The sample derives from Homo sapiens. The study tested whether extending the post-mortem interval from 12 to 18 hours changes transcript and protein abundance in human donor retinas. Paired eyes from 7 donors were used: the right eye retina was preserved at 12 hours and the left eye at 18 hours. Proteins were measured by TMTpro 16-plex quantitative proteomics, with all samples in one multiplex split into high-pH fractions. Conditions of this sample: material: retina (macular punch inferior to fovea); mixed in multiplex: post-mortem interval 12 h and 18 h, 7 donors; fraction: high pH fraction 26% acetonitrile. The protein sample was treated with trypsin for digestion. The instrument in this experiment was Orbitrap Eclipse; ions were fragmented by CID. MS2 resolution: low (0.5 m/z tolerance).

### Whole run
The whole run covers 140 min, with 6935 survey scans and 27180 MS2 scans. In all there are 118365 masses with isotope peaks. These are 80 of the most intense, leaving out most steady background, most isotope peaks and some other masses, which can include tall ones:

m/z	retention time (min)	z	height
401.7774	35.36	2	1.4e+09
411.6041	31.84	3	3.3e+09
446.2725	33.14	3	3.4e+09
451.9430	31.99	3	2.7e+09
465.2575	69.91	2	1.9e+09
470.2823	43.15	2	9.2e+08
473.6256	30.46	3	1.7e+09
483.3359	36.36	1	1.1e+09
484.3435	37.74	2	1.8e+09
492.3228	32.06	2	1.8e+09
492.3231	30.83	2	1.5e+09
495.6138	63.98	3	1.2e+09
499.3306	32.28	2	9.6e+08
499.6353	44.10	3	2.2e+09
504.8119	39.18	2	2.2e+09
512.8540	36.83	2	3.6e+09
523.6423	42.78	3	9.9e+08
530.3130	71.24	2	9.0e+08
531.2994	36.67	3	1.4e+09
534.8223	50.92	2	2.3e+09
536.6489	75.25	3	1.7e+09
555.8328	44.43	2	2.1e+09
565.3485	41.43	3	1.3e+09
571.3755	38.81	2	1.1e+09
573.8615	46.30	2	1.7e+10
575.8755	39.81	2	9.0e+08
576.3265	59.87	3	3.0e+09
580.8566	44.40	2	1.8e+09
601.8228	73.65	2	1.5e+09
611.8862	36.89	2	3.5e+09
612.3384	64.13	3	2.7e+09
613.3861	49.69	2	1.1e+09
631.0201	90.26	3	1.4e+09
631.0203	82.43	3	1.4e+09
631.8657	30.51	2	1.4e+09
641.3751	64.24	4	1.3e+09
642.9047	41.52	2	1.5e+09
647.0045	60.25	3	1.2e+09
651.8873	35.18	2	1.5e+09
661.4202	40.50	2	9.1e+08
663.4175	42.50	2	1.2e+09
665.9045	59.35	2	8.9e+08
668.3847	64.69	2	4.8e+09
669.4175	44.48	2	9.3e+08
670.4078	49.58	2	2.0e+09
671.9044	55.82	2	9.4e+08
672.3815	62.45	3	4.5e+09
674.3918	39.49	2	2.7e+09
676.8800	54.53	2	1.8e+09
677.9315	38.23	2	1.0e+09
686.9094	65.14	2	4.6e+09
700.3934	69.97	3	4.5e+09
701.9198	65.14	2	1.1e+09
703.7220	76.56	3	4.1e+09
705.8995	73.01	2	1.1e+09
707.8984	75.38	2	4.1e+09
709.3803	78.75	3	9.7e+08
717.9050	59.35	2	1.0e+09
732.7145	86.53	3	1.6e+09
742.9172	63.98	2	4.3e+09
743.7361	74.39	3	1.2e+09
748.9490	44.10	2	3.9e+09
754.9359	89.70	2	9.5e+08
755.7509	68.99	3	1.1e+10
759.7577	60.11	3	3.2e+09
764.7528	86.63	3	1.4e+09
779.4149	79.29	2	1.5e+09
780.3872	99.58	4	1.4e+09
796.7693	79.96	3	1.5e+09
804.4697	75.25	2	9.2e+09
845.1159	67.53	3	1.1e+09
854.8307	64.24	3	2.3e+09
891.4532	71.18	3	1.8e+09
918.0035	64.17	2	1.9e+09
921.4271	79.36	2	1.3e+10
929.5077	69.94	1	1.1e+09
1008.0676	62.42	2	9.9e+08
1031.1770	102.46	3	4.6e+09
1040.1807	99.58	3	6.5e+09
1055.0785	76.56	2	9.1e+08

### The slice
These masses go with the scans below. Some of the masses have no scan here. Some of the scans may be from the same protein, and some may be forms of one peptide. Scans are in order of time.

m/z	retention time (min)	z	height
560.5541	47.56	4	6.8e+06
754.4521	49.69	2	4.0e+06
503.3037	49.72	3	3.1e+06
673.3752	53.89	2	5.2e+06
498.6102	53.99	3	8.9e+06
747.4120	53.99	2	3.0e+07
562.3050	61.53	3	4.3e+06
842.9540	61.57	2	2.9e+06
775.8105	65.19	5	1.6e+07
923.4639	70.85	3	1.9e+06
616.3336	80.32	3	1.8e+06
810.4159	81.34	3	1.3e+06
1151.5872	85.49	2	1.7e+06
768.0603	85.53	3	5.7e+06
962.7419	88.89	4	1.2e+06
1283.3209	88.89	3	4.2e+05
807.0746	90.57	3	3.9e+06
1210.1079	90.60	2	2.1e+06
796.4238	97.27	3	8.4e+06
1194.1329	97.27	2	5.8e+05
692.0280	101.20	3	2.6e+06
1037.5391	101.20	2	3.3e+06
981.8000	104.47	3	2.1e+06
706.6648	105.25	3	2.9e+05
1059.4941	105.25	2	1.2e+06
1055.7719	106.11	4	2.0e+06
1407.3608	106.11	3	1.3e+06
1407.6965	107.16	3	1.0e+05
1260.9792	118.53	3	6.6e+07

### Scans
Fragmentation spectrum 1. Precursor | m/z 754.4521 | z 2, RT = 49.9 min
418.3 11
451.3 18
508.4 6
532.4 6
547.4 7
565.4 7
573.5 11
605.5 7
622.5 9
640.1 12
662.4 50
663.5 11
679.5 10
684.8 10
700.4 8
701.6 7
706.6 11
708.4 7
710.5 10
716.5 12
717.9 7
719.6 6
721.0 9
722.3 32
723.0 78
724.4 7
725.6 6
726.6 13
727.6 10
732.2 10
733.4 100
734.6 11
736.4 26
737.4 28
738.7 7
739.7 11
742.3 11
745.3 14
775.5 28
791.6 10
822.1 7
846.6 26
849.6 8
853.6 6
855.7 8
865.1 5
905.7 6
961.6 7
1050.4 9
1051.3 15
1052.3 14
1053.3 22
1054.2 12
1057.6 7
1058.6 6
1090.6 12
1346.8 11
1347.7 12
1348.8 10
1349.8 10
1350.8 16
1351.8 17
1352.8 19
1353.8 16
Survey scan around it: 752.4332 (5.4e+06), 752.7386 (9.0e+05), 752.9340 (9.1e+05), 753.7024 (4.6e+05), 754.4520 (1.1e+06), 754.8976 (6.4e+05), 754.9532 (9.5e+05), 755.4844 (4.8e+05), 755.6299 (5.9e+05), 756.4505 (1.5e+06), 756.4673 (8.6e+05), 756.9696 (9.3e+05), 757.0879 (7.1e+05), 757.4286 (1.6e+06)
Candidates: {"[TMTpro]-IEDIPANK[TMTpro]": "firm, 99%"}
Explained peaks: b1 = 418.3, y1 = 451.3, y2 = 565.4, b3 = 662.4, b3 M+1 = 663.5, y4 = 733.4, y4 M+1 = 734.6, b4 = 775.5, y5 = 846.6, y6 = 961.6, b7 = 1057.6, y7 = 1090.6

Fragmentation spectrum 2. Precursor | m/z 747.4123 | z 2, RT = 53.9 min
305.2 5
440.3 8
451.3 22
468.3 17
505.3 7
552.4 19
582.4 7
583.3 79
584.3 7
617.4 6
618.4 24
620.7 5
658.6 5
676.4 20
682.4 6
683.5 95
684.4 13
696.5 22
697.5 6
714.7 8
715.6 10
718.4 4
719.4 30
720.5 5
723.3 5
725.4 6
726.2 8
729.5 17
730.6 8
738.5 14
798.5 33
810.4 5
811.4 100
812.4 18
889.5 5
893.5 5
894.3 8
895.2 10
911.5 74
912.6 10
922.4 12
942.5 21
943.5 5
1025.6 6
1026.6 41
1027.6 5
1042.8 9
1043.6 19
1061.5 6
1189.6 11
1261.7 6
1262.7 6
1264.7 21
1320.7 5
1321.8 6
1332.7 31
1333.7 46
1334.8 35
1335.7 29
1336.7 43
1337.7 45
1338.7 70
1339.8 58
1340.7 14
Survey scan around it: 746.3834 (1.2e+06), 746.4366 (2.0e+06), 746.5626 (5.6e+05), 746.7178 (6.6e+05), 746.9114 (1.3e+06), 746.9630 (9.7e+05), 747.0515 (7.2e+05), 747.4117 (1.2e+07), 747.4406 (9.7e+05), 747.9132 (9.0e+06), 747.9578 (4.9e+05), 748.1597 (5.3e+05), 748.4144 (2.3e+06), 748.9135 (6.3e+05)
Candidates: {"[TMTpro]-YDIDMTK[TMTpro]": "firm, 99%"}
Explained peaks: a1 = 440.3, y1 = 451.3, b1 = 468.3, y2 = 552.4, b2 = 583.3, b2 M+1 = 584.3, y3 = 683.5, y3 M+1 = 684.4, b3 = 696.5, b3 M+1 = 697.5, precursor-H2O 2+ = 738.5, y4 = 798.5, b4 = 811.4, b4 M+1 = 812.4, y5-H2O = 893.5, y5 = 911.5, y5 M+1 = 912.6, b5 = 942.5, b5 M+1 = 943.5, b6-H2O = 1025.6, y6 = 1026.6, y6 M+1 = 1027.6, b6 = 1043.6

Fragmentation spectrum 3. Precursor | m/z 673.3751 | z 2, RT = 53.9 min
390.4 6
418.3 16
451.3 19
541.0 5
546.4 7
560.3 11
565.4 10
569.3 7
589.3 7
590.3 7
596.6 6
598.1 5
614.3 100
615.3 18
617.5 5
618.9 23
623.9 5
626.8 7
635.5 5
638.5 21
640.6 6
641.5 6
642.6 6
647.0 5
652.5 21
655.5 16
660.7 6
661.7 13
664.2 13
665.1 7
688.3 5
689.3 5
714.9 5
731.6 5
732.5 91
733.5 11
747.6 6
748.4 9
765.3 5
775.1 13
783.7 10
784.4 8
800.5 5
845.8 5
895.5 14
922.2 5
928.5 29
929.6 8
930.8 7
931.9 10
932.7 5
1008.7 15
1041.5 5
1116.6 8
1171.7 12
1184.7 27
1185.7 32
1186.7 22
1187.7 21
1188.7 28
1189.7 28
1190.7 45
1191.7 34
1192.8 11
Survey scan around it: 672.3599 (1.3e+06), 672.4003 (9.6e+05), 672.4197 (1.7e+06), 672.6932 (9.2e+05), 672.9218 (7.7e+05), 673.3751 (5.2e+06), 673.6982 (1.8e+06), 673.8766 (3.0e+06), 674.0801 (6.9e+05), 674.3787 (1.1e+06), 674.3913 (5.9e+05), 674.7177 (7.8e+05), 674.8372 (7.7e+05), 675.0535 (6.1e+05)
Candidates: {"[TMTpro]-IQADYLYR": "firm, 99%"}
Explained peaks: a1 = 390.4, b1 = 418.3, y3 = 451.3, b2 = 546.4, y4 = 614.3, y4 M+1 = 615.3, b3 = 617.5, b4 = 732.5, b4 M+1 = 733.5, y6 = 800.5, b5 = 895.5, y7 = 928.5, y7 M+1 = 929.6, b6 = 1008.7, b7 = 1171.7

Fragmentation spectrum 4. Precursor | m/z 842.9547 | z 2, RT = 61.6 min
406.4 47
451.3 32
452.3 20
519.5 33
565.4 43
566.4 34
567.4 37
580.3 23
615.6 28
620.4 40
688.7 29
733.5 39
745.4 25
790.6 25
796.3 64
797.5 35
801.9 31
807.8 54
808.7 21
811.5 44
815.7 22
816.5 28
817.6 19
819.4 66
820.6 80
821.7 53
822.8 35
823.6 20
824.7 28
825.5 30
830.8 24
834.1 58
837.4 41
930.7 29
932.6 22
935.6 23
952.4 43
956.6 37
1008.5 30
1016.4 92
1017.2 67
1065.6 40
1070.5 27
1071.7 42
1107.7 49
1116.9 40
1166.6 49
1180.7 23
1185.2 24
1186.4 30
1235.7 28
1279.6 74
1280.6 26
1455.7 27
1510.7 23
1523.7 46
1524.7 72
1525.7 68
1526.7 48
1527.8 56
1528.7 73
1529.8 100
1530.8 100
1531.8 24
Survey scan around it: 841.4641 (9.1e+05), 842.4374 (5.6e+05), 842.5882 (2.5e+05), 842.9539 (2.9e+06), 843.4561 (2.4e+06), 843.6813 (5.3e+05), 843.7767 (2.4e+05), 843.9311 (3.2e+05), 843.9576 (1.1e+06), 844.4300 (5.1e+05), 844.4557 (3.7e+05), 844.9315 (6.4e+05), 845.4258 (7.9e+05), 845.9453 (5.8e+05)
Candidates: {"[TMTpro]-TLTIDC[Carbamidomethyl]VQFQR": "firm, 99%"}
Explained peaks: b1 = 406.4, b2 = 519.5, b3 = 620.4, b4 = 733.5, precursor-H2O 2+ = 834.1, y6 = 837.4, y7 = 952.4, b6 = 1008.5, y8 = 1065.6, b7 = 1107.7, y9 = 1166.6, b8 = 1235.7, y10 = 1279.6, y10 M+1 = 1280.6, b10 = 1510.7

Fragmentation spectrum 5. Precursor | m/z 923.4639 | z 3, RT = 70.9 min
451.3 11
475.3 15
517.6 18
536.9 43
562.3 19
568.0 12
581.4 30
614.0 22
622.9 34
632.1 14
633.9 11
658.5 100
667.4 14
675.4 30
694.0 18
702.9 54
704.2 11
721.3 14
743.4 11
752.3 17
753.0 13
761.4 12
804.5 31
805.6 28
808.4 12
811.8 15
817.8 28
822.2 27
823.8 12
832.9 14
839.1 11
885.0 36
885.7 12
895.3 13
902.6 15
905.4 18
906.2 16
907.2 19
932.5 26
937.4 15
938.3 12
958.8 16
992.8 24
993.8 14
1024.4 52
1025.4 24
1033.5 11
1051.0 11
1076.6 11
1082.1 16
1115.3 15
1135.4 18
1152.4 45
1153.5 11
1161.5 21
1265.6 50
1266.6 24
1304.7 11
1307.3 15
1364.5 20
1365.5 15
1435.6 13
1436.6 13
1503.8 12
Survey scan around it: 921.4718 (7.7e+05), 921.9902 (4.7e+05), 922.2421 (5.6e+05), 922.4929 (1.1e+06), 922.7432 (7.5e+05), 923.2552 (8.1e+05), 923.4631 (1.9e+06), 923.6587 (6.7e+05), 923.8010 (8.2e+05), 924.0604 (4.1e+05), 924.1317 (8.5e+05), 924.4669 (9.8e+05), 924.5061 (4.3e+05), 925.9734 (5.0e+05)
Candidates: {"[TMTpro]-SGILEQTGATAAVLQSDTMDHYR": "firm, 99%"}
Explained peaks: y3 = 475.3, y14 3+ = 536.9, b3 = 562.3, b11-H2O 2+ = 658.5, b11 2+ = 667.4, b4 = 675.4, b12-H2O 2+ = 694.0, b12 2+ = 702.9, y5 = 721.3, b13-H2O 2+ = 743.4, y14 2+ or b5 = 804.5, y6 = 822.2, b6 = 932.5, y7 = 937.4, y8 = 1024.4, y8 M+1 = 1025.4, b7 = 1033.5, y9 = 1152.4, y9 M+1 = 1153.5, b9 = 1161.5, y10 = 1265.6, y10 M+1 = 1266.6, y11 = 1364.5, y11 M+1 = 1365.5, y12 = 1435.6, y12 M+1 = 1436.6, b13 = 1503.8

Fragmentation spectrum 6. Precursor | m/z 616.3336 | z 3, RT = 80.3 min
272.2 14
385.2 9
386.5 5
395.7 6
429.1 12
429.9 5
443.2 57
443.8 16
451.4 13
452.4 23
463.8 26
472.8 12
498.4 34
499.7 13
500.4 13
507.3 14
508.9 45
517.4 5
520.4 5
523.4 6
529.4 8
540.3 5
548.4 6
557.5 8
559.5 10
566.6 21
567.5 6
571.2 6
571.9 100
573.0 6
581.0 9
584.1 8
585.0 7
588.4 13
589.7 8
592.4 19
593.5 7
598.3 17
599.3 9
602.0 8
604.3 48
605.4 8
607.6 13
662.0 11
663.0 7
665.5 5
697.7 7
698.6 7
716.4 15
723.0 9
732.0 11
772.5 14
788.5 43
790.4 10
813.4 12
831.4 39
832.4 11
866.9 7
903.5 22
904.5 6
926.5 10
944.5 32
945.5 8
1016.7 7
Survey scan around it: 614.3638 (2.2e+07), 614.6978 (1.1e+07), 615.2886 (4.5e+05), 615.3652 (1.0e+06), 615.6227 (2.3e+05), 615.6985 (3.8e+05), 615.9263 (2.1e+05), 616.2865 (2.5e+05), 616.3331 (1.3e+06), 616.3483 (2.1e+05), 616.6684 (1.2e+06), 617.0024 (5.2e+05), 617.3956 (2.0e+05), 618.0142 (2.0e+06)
Candidates: {"[TMTpro]-TWPTIIDTDDLPR": "firm, 99%"}
Explained peaks: y2 = 272.2, y3 = 385.2, y8 2+ = 472.8, y4 = 500.4, b6 2+ = 508.9, y9-H2O 2+ = 520.4, y9 2+ = 529.4, b7-H2O 2+ = 557.5, b7 2+ = 566.6, b2 = 592.4, b2 M+1 = 593.5, y5-NH3 = 598.3, y5-NH3 M+1 = 599.3, b9-H2O 2+ = 665.5, y6 = 716.4, b10-H2O 2+ = 723.0, b10 2+ = 732.0, b4-H2O = 772.5, b11 2+ = 788.5, b4 = 790.4, y7-H2O = 813.4, y7 = 831.4, y7 M+1 = 832.4, b5 = 903.5, b5 M+1 = 904.5, y8-H2O = 926.5, y8 = 944.5, y8 M+1 = 945.5, b6 = 1016.7

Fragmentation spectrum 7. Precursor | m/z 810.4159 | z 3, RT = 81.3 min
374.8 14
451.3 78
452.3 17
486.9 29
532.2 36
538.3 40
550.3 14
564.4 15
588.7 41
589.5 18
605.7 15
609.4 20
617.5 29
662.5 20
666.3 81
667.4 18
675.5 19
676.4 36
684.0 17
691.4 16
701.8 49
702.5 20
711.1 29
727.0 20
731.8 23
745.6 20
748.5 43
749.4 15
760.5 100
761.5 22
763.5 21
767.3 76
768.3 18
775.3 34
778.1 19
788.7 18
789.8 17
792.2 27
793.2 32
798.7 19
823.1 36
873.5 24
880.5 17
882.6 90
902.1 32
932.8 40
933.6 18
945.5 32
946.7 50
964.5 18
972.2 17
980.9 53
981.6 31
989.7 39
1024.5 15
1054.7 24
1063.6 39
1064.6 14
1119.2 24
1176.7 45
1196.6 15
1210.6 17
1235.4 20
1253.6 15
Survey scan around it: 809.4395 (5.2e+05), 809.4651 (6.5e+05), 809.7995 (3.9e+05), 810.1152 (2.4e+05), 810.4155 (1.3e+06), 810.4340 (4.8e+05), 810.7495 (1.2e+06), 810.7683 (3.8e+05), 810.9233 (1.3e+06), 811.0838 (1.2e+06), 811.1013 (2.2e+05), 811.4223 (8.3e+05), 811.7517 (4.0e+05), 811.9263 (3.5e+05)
Candidates: {"[TMTpro]-GITN[Deamidated]LC[Carbamidomethyl]VIGGDGSLTGADTFR": "good, 95%"}
Explained peaks: y4 = 538.3, y5 = 609.4, y6 = 666.3, y6 M+1 = 667.4, y14 2+ = 684.0, b4 = 691.4, b12 2+ = 731.8, y7 = 767.3, y7 M+1 = 768.3, b13 2+ = 775.3, b14-H2O 2+ = 823.1, b15-H2O 2+ = 873.5, y8 = 880.5, b15 2+ = 882.6, b16-H2O 2+ = 902.1, b17 2+ = 946.7, b6 = 964.5, y10 = 1024.5, b19 2+ = 1054.7, b7 = 1063.6, b7 M+1 = 1064.6, b20-H2O 2+ = 1119.2, b8 = 1176.7, y12 = 1196.6, y13 = 1253.6

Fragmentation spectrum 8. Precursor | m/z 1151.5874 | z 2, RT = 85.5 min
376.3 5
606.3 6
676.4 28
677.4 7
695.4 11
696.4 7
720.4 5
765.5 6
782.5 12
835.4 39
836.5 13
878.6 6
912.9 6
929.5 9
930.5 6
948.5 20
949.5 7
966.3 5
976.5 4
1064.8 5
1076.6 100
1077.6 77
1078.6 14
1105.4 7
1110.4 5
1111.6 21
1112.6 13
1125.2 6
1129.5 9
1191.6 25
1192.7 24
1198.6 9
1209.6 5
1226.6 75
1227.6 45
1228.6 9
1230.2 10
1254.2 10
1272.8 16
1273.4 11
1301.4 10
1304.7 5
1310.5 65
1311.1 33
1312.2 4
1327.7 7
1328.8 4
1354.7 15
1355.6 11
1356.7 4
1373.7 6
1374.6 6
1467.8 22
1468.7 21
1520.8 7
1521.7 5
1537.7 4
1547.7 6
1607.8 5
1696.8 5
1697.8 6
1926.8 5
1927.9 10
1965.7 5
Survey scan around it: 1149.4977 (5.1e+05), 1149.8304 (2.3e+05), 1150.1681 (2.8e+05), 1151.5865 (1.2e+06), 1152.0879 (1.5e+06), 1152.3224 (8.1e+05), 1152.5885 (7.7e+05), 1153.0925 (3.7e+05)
Candidates: {"[TMTpro]-ATENDIYN[Deamidated]FFSPLNPVR": "firm, 99%"}
Explained peaks: b1 = 376.3, b3 = 606.3, y6 = 695.4, b4 = 720.4, y7-NH3 = 765.5, y7 = 782.5, b5 = 835.4, b5 M+1 = 836.5, y8 = 929.5, b6 = 948.5, b6 M+1 = 949.5, y9 = 1076.6, y9 M+1 = 1077.6, b7 = 1111.6, b7 M+1 = 1112.6, y10 = 1191.6, a8 = 1198.6, b8-NH3 = 1209.6, b8 = 1226.6, b8 M+1 = 1227.6, y11 = 1354.7, b9 = 1373.7, b9 M+1 = 1374.6, y12 = 1467.8, y12 M+1 = 1468.7, b10 = 1520.8, b10 M+1 = 1521.7, b11 = 1607.8, y14 = 1696.8, y16 = 1926.8

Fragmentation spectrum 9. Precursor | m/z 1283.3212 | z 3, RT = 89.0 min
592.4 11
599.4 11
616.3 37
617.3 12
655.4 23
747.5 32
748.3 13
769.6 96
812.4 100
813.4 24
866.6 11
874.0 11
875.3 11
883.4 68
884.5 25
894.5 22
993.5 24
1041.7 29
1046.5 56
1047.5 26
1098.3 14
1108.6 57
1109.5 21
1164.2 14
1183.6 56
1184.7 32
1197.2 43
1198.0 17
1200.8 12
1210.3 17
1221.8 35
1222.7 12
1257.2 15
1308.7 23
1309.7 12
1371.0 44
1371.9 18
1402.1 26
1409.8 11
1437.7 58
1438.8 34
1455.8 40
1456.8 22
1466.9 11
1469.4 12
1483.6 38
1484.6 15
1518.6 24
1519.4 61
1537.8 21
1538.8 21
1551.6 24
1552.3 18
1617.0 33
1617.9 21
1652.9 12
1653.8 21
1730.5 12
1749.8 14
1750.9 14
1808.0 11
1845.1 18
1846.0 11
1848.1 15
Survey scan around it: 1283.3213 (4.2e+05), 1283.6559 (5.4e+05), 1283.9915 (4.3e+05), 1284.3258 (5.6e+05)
Candidates: {"[TMTpro]-QQADFVDLSFPTISSTGPN[Deamidated]GAIIHYAPVPETNR": "good, 95%"}
Explained peaks: y10 2+ = 592.4, y5-NH3 = 599.4, y5 = 616.3, y5 M+1 = 617.3, b4 = 747.5, b4 M+1 = 748.3, y14 2+ = 769.6, y7 = 812.4, y7 M+1 = 813.4, y16 2+ = 875.3, y8 = 883.4, y8 M+1 = 884.5, b5 = 894.5, b6 = 993.5, y20 2+ = 1041.7, y9 = 1046.5, y9 M+1 = 1047.5, y21 2+ = 1098.3, b7 = 1108.6, b7 M+1 = 1109.5, y10 = 1183.6, y23 2+ = 1197.2, b8 = 1221.8, b8 M+1 = 1222.7, b9 = 1308.7, b9 M+1 = 1309.7, y26 2+ = 1371.0, b24 2+ = 1402.1, y12 = 1409.8, b10-H2O = 1437.7, b10-H2O M+1 = 1438.8, b10 = 1455.8, b10 M+1 = 1456.8, b25 2+ = 1483.6, b26 2+ = 1518.6, y14 = 1537.8, y14 M+1 = 1538.8, y29 2+ = 1551.6, b28 2+ = 1617.0, y15 = 1652.9, b12 = 1653.8

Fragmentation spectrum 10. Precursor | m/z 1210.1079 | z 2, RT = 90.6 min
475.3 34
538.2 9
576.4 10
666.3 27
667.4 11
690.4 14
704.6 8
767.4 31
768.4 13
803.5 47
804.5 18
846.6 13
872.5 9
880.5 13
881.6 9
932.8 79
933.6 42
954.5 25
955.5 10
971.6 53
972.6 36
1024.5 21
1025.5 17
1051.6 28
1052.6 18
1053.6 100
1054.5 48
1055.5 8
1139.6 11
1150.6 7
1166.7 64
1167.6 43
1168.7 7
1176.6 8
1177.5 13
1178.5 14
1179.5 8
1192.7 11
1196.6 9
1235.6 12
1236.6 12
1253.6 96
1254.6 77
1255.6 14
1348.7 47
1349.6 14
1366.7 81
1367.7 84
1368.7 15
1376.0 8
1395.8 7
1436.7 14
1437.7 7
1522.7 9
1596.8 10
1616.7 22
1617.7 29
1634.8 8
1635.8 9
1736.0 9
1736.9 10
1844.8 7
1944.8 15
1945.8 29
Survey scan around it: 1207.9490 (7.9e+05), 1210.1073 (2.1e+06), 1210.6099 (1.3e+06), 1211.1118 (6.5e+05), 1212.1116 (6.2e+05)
Relative to scan 7, this peptide measures about 10.02 Da lighter. Shared peaks include scan 7's y4, y6, y7, y8, y10, y12 and y13. Shifted by that mass: scan 7's b6 to 954.5, b7 to 1053.6, b8 to 1166.7.
Candidates: {"[TMTpro]-GITNLC[Trioxidation]VIGGDGSLTGADTFR": "good, 90%"}
Explained peaks: b2 = 475.3, y4 = 538.2, b3 = 576.4, y6 = 666.3, y6 M+1 = 667.4, b4 = 690.4, y7 = 767.4, y7 M+1 = 768.4, b5 = 803.5, b5 M+1 = 804.5, y8 = 880.5, y8 M+1 = 881.6, b6 = 954.5, b6 M+1 = 955.5, y10 = 1024.5, b7 = 1053.6, b7 M+1 = 1054.5, y11 = 1139.6, b8 = 1166.7, b8 M+1 = 1167.6, y12-H2O = 1178.5, y12 = 1196.6, y13-H2O = 1235.6, y13-NH3 = 1236.6, y13 = 1253.6, y13 M+1 = 1254.6, y14 = 1366.7, b11 = 1395.8, b13-NH3 = 1522.7, y16 = 1616.7, b14-H2O = 1634.8, b14-NH3 = 1635.8, b15-H2O = 1736.0, y19 = 1944.8

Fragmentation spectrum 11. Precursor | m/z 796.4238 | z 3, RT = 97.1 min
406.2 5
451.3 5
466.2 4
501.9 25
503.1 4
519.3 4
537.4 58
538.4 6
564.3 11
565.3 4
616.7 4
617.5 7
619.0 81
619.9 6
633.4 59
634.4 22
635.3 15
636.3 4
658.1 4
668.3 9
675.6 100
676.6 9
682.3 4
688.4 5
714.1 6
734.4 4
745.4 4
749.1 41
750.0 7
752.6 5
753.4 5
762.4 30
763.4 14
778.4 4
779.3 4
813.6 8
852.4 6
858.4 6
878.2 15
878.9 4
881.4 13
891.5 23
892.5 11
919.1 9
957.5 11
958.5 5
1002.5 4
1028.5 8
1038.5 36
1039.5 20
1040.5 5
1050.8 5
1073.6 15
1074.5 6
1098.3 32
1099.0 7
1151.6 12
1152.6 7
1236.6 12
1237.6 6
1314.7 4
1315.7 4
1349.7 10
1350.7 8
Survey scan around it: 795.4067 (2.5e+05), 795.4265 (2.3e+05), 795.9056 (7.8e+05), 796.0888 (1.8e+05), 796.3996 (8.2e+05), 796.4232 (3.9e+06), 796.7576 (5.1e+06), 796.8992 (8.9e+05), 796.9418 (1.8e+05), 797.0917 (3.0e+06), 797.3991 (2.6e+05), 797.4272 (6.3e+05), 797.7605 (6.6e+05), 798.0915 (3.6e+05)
Candidates: {"[TMTpro]-AGLAAGADAAYIFEEPFTIR": "firm, 99%"}
Explained peaks: b9 2+ = 501.9, y4-NH3 = 519.3, b10 2+ = 537.4, b4 = 617.5, b11 2+ = 619.0, y5 = 633.4, y5 M+1 = 634.4, y10 2+ = 658.1, b12 2+ = 675.6, b5 = 688.4, b13 2+ = 749.1, y6 = 762.4, y6 M+1 = 763.4, b14 2+ = 813.6, b15 2+ = 878.2, y7 = 891.5, y7 M+1 = 892.5, b9 = 1002.5, y8 = 1038.5, y8 M+1 = 1039.5, b10 = 1073.6, b10 M+1 = 1074.5, b19-H2O 2+ = 1098.3, y9 = 1151.6, y9 M+1 = 1152.6, b11 = 1236.6, b11 M+1 = 1237.6, y10 = 1314.7, y10 M+1 = 1315.7, b12 = 1349.7, b12 M+1 = 1350.7

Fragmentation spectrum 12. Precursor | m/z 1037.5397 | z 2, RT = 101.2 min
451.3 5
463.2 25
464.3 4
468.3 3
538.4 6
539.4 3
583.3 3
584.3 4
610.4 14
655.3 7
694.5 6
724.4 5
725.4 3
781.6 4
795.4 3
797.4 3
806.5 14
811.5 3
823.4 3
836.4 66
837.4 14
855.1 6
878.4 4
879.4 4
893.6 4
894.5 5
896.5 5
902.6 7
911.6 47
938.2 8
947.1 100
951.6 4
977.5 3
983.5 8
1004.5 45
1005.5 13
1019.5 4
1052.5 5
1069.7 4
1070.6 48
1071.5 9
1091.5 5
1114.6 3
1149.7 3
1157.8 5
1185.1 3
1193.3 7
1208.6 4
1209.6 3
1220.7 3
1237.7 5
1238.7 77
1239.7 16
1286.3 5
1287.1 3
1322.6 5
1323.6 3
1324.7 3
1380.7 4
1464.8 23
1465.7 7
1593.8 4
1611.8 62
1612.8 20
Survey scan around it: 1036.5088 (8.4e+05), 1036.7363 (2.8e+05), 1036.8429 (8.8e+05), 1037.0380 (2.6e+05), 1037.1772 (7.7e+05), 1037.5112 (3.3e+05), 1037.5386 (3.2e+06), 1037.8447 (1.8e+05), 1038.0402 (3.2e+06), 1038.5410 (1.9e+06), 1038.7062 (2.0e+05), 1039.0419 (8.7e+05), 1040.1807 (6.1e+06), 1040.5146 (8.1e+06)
Candidates: {"[TMTpro]-YILSDSSPAPEFPLAY": "firm, 99%"}
Explained peaks: y4 = 463.2, y4 M+1 = 464.3, b1 = 468.3, y5 = 610.4, b3 = 694.5, b4 = 781.6, y7 = 836.4, y7 M+1 = 837.4, b5-H2O = 878.4, b5 = 896.5, b6 = 983.5, y9 = 1004.5, y9 M+1 = 1005.5, b7-H2O = 1052.5, b7 = 1070.6, b7 M+1 = 1071.5, y10 = 1091.5, b8-H2O = 1149.7, b9-H2O = 1220.7, b9 = 1238.7, b9 M+1 = 1239.7, y13 = 1380.7, b11 = 1464.8, b11 M+1 = 1465.7, b12-H2O = 1593.8, b12 = 1611.8, b12 M+1 = 1612.8

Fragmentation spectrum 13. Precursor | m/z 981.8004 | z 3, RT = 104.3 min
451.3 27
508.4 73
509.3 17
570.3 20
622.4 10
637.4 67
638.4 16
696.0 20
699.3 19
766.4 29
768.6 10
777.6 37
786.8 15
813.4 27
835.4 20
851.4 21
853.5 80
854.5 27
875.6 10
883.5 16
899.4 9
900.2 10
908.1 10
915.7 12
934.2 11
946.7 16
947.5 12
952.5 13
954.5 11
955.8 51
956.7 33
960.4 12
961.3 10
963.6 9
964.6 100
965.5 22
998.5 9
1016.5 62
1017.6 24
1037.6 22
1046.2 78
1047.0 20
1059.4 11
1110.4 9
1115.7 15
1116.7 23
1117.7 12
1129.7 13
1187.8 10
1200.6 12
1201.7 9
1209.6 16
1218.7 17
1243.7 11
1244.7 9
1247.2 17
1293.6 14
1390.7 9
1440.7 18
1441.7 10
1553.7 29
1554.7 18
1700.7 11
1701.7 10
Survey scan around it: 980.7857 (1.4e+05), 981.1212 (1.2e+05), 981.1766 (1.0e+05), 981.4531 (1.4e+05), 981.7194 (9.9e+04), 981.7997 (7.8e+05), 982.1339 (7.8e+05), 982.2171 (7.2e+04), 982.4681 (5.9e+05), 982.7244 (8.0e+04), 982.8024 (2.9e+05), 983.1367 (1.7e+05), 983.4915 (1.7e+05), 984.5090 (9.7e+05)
Candidates: {"[TMTpro]-C[Trioxidation]NENYTTDFIFNLYSEEGK[TMTpro]": "good, 90%"}
Explained peaks: y1 = 451.3, y2 = 508.4, y2 M+1 = 509.3, b2 = 570.3, y8 2+ = 622.4, y3 = 637.4, y3 M+1 = 638.4, y9 2+ = 696.0, b3 = 699.3, y4 = 766.4, b10-H2O 2+ = 768.6, b10 2+ = 777.6, b4 = 813.4, b11 2+ = 851.4, y5 = 853.5, y5 M+1 = 854.5, y12 2+ = 883.5, b12 2+ = 908.1, y13 2+ = 934.2, b13-H2O 2+ = 955.8, b13 2+ = 964.6, y6-H2O = 998.5, y6 = 1016.5, y6 M+1 = 1017.6, b14 2+ = 1046.2, b6-H2O = 1059.4, y7 = 1129.7, y17 2+ = 1187.8, b17-H2O 2+ = 1209.6, b17 2+ = 1218.7, y8 = 1243.7, b18 2+ = 1247.2, b8 = 1293.6, y9 = 1390.7, b9 = 1440.7, b9 M+1 = 1441.7, b10 = 1553.7, b10 M+1 = 1554.7, b11 = 1700.7, b11 M+1 = 1701.7

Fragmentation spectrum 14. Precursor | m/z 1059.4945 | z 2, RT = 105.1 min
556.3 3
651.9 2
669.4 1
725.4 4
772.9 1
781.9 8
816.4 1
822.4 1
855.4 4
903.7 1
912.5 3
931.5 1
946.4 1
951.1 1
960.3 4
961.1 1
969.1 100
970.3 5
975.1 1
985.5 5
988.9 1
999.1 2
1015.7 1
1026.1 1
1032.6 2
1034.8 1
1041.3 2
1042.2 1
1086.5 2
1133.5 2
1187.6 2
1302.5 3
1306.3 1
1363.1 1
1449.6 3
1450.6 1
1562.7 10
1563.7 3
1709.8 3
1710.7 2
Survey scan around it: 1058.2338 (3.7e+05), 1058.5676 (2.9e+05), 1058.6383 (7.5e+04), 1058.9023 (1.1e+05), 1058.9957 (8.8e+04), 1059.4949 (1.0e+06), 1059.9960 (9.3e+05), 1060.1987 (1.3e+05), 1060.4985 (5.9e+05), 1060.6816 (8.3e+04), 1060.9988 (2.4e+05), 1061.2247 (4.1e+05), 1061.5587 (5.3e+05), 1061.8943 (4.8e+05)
Candidates: {"[TMTpro]-C[Carbamidomethyl]NENYTTDFIFNLY": "firm, 99%"}
Explained peaks: y4 = 556.3, y5 = 669.4, b4 = 822.4, b5 = 985.5, b6 = 1086.5, y9 = 1133.5, b7 = 1187.6, b8 = 1302.5, b9 = 1449.6, b9 M+1 = 1450.6, b10 = 1562.7, b10 M+1 = 1563.7, b11 = 1709.8, b11 M+1 = 1710.7

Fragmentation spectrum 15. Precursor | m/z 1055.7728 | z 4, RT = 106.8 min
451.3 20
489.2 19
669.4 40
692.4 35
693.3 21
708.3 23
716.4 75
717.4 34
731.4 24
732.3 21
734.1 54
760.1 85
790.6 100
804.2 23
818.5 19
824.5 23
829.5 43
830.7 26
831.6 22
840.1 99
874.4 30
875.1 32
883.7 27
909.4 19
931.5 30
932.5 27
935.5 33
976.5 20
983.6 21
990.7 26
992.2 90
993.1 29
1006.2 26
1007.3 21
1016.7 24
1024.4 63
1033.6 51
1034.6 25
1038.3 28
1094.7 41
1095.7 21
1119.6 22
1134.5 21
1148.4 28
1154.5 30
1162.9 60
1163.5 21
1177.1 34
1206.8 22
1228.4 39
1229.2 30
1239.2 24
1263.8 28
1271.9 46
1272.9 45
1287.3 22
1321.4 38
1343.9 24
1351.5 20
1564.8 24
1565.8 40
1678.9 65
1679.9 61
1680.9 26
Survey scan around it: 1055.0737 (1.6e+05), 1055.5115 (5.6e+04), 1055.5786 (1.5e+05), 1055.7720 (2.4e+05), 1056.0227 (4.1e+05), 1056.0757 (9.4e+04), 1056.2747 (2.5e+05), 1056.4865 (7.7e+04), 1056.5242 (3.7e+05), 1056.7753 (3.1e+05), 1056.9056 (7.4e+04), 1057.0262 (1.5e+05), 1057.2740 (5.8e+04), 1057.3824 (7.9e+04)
Candidates: {"[TMTpro]-ESPLSLYNEELVSMNVQGDYEPTDATGFININSLR": "firm, 99%"}
Explained peaks: y4 = 489.2, y6 = 716.4, y6 M+1 = 717.4, b4 = 731.4, y14 2+ = 760.1, b5 = 818.5, y15 2+ = 824.5, y7 = 829.5, y7 M+1 = 830.7, b13 2+ = 883.7, b6 = 931.5, y8 = 976.5, y18 2+ = 992.2, b15 2+ = 1006.2, y9-NH3 = 1016.7, y9 = 1033.6, y9 M+1 = 1034.6, b7 = 1094.7, b7 M+1 = 1095.7, b17 2+ = 1119.6, y10 = 1134.5, b18 2+ = 1148.4, y21 2+ = 1162.9, y22 2+ = 1228.4, y23 2+ = 1271.9, b20 2+ = 1287.3, y24 2+ = 1321.4, b21 2+ = 1351.5, b12 = 1678.9, b12 M+1 = 1679.9

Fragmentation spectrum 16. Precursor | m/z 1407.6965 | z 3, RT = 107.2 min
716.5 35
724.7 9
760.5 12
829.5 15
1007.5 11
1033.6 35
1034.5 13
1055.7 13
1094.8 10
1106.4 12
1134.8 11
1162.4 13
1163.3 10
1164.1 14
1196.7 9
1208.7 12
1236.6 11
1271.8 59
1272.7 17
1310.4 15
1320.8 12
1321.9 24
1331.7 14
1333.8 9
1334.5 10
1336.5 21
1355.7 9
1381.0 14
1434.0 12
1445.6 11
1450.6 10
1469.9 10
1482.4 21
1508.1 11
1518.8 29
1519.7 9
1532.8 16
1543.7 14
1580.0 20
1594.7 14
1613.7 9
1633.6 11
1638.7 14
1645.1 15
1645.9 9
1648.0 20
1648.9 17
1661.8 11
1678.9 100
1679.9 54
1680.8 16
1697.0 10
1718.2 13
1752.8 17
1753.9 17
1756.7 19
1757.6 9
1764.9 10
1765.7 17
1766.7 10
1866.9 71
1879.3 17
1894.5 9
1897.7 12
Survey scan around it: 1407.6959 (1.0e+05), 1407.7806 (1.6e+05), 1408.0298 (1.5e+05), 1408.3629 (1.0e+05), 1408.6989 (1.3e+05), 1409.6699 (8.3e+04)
Candidates: {"[TMTpro]-ESPLSLYNEELVSMNVQGDYEPTDATGFININSLR as its M+1 isotope": "good, 90%"}
Explained peaks: y6 = 716.5, y7 = 829.5, y9 = 1033.6, y9 M+1 = 1034.5, b7 = 1094.8, y10 = 1134.8, b19-H2O 2+ = 1196.7, b8 = 1208.7, y23 2+ = 1271.8, y12 = 1320.8, b23 2+ = 1450.6, b24 2+ = 1508.1, y14 = 1518.8, y14 M+1 = 1519.7, b25 2+ = 1543.7, b11 = 1580.0, b26 2+ = 1594.7, y15 = 1648.0, y15 M+1 = 1648.9, b12 = 1678.9, b12 M+1 = 1679.9, b29 2+ = 1752.8, b31 2+ = 1866.9

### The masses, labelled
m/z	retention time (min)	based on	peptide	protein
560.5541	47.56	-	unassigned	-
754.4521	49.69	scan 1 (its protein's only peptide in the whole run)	[TMTpro]-IEDIPANK[TMTpro]	SLC15A2 (rests on one peptide)
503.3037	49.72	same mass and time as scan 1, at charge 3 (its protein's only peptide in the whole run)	[TMTpro]-IEDIPANK[TMTpro]	SLC15A2 (rests on one peptide)
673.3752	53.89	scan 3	[TMTpro]-IQADYLYR	NDUFS8
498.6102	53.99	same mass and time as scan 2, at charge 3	[TMTpro]-YDIDMTK[TMTpro]	NDUFS8
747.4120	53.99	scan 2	[TMTpro]-YDIDMTK[TMTpro]	NDUFS8
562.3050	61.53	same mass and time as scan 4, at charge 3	[TMTpro]-TLTIDC[Carbamidomethyl]VQFQR	CPT2
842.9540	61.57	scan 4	[TMTpro]-TLTIDC[Carbamidomethyl]VQFQR	CPT2
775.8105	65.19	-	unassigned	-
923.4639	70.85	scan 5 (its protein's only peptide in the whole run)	[TMTpro]-SGILEQTGATAAVLQSDTMDHYR	FIBP (rests on one peptide)
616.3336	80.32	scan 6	[TMTpro]-TWPTIIDTDDLPR	DIP2B
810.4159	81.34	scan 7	[TMTpro]-GITN[Deamidated]LC[Carbamidomethyl]VIGGDGSLTGADTFR	PFKM
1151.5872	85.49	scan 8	[TMTpro]-ATENDIYN[Deamidated]FFSPLNPVR	HNRNPH1 (or a close relative)
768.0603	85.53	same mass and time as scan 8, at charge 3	[TMTpro]-ATENDIYN[Deamidated]FFSPLNPVR	HNRNPH1 (or a close relative)
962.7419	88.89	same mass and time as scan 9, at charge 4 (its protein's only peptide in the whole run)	[TMTpro]-QQADFVDLSFPTISSTGPN[Deamidated]GAIIHYAPVPETNR	XPNPEP1 (rests on one peptide)
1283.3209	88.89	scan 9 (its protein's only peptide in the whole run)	[TMTpro]-QQADFVDLSFPTISSTGPN[Deamidated]GAIIHYAPVPETNR	XPNPEP1 (rests on one peptide)
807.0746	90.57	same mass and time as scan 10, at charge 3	[TMTpro]-GITNLC[Trioxidation]VIGGDGSLTGADTFR	PFKM
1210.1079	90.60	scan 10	[TMTpro]-GITNLC[Trioxidation]VIGGDGSLTGADTFR	PFKM
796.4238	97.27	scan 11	[TMTpro]-AGLAAGADAAYIFEEPFTIR	PFKM
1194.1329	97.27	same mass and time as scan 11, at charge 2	[TMTpro]-AGLAAGADAAYIFEEPFTIR	PFKM
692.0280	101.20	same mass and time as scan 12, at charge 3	[TMTpro]-YILSDSSPAPEFPLAY	CPT2
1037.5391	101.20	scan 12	[TMTpro]-YILSDSSPAPEFPLAY	CPT2
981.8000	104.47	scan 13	[TMTpro]-C[Trioxidation]NENYTTDFIFNLYSEEGK[TMTpro]	PFKM
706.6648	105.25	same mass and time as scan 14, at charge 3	[TMTpro]-C[Carbamidomethyl]NENYTTDFIFNLY	PFKM
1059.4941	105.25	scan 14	[TMTpro]-C[Carbamidomethyl]NENYTTDFIFNLY	PFKM
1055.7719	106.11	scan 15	[TMTpro]-ESPLSLYNEELVSMNVQGDYEPTDATGFININSLR	ASS1
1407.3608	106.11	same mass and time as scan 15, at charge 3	[TMTpro]-ESPLSLYNEELVSMNVQGDYEPTDATGFININSLR	ASS1
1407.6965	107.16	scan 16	[TMTpro]-ESPLSLYNEELVSMNVQGDYEPTDATGFININSLR as its M+1 isotope	ASS1
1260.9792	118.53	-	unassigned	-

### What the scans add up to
- Scans 2 and 3: 2 peptides of NADH dehydrogenase [ubiquinone] iron-sulfur protein 8, mitochondrial (NDUFS8, O00217). These scans cover residues 143-149 and 203-210 of its 210 residues.
- Scans 4 and 12: 2 peptides of Carnitine O-palmitoyltransferase 2, mitochondrial (CPT2, P23786). These scans cover residues 275-290 and 440-450 of its 658 residues.
- Scans 7, 10, 11, 13 and 14: 4 peptides of ATP-dependent 6-phosphofructokinase, muscle type (PFKM, P08237). These scans cover residues 109-129, 584-603 and 631-649 of its 780 residues.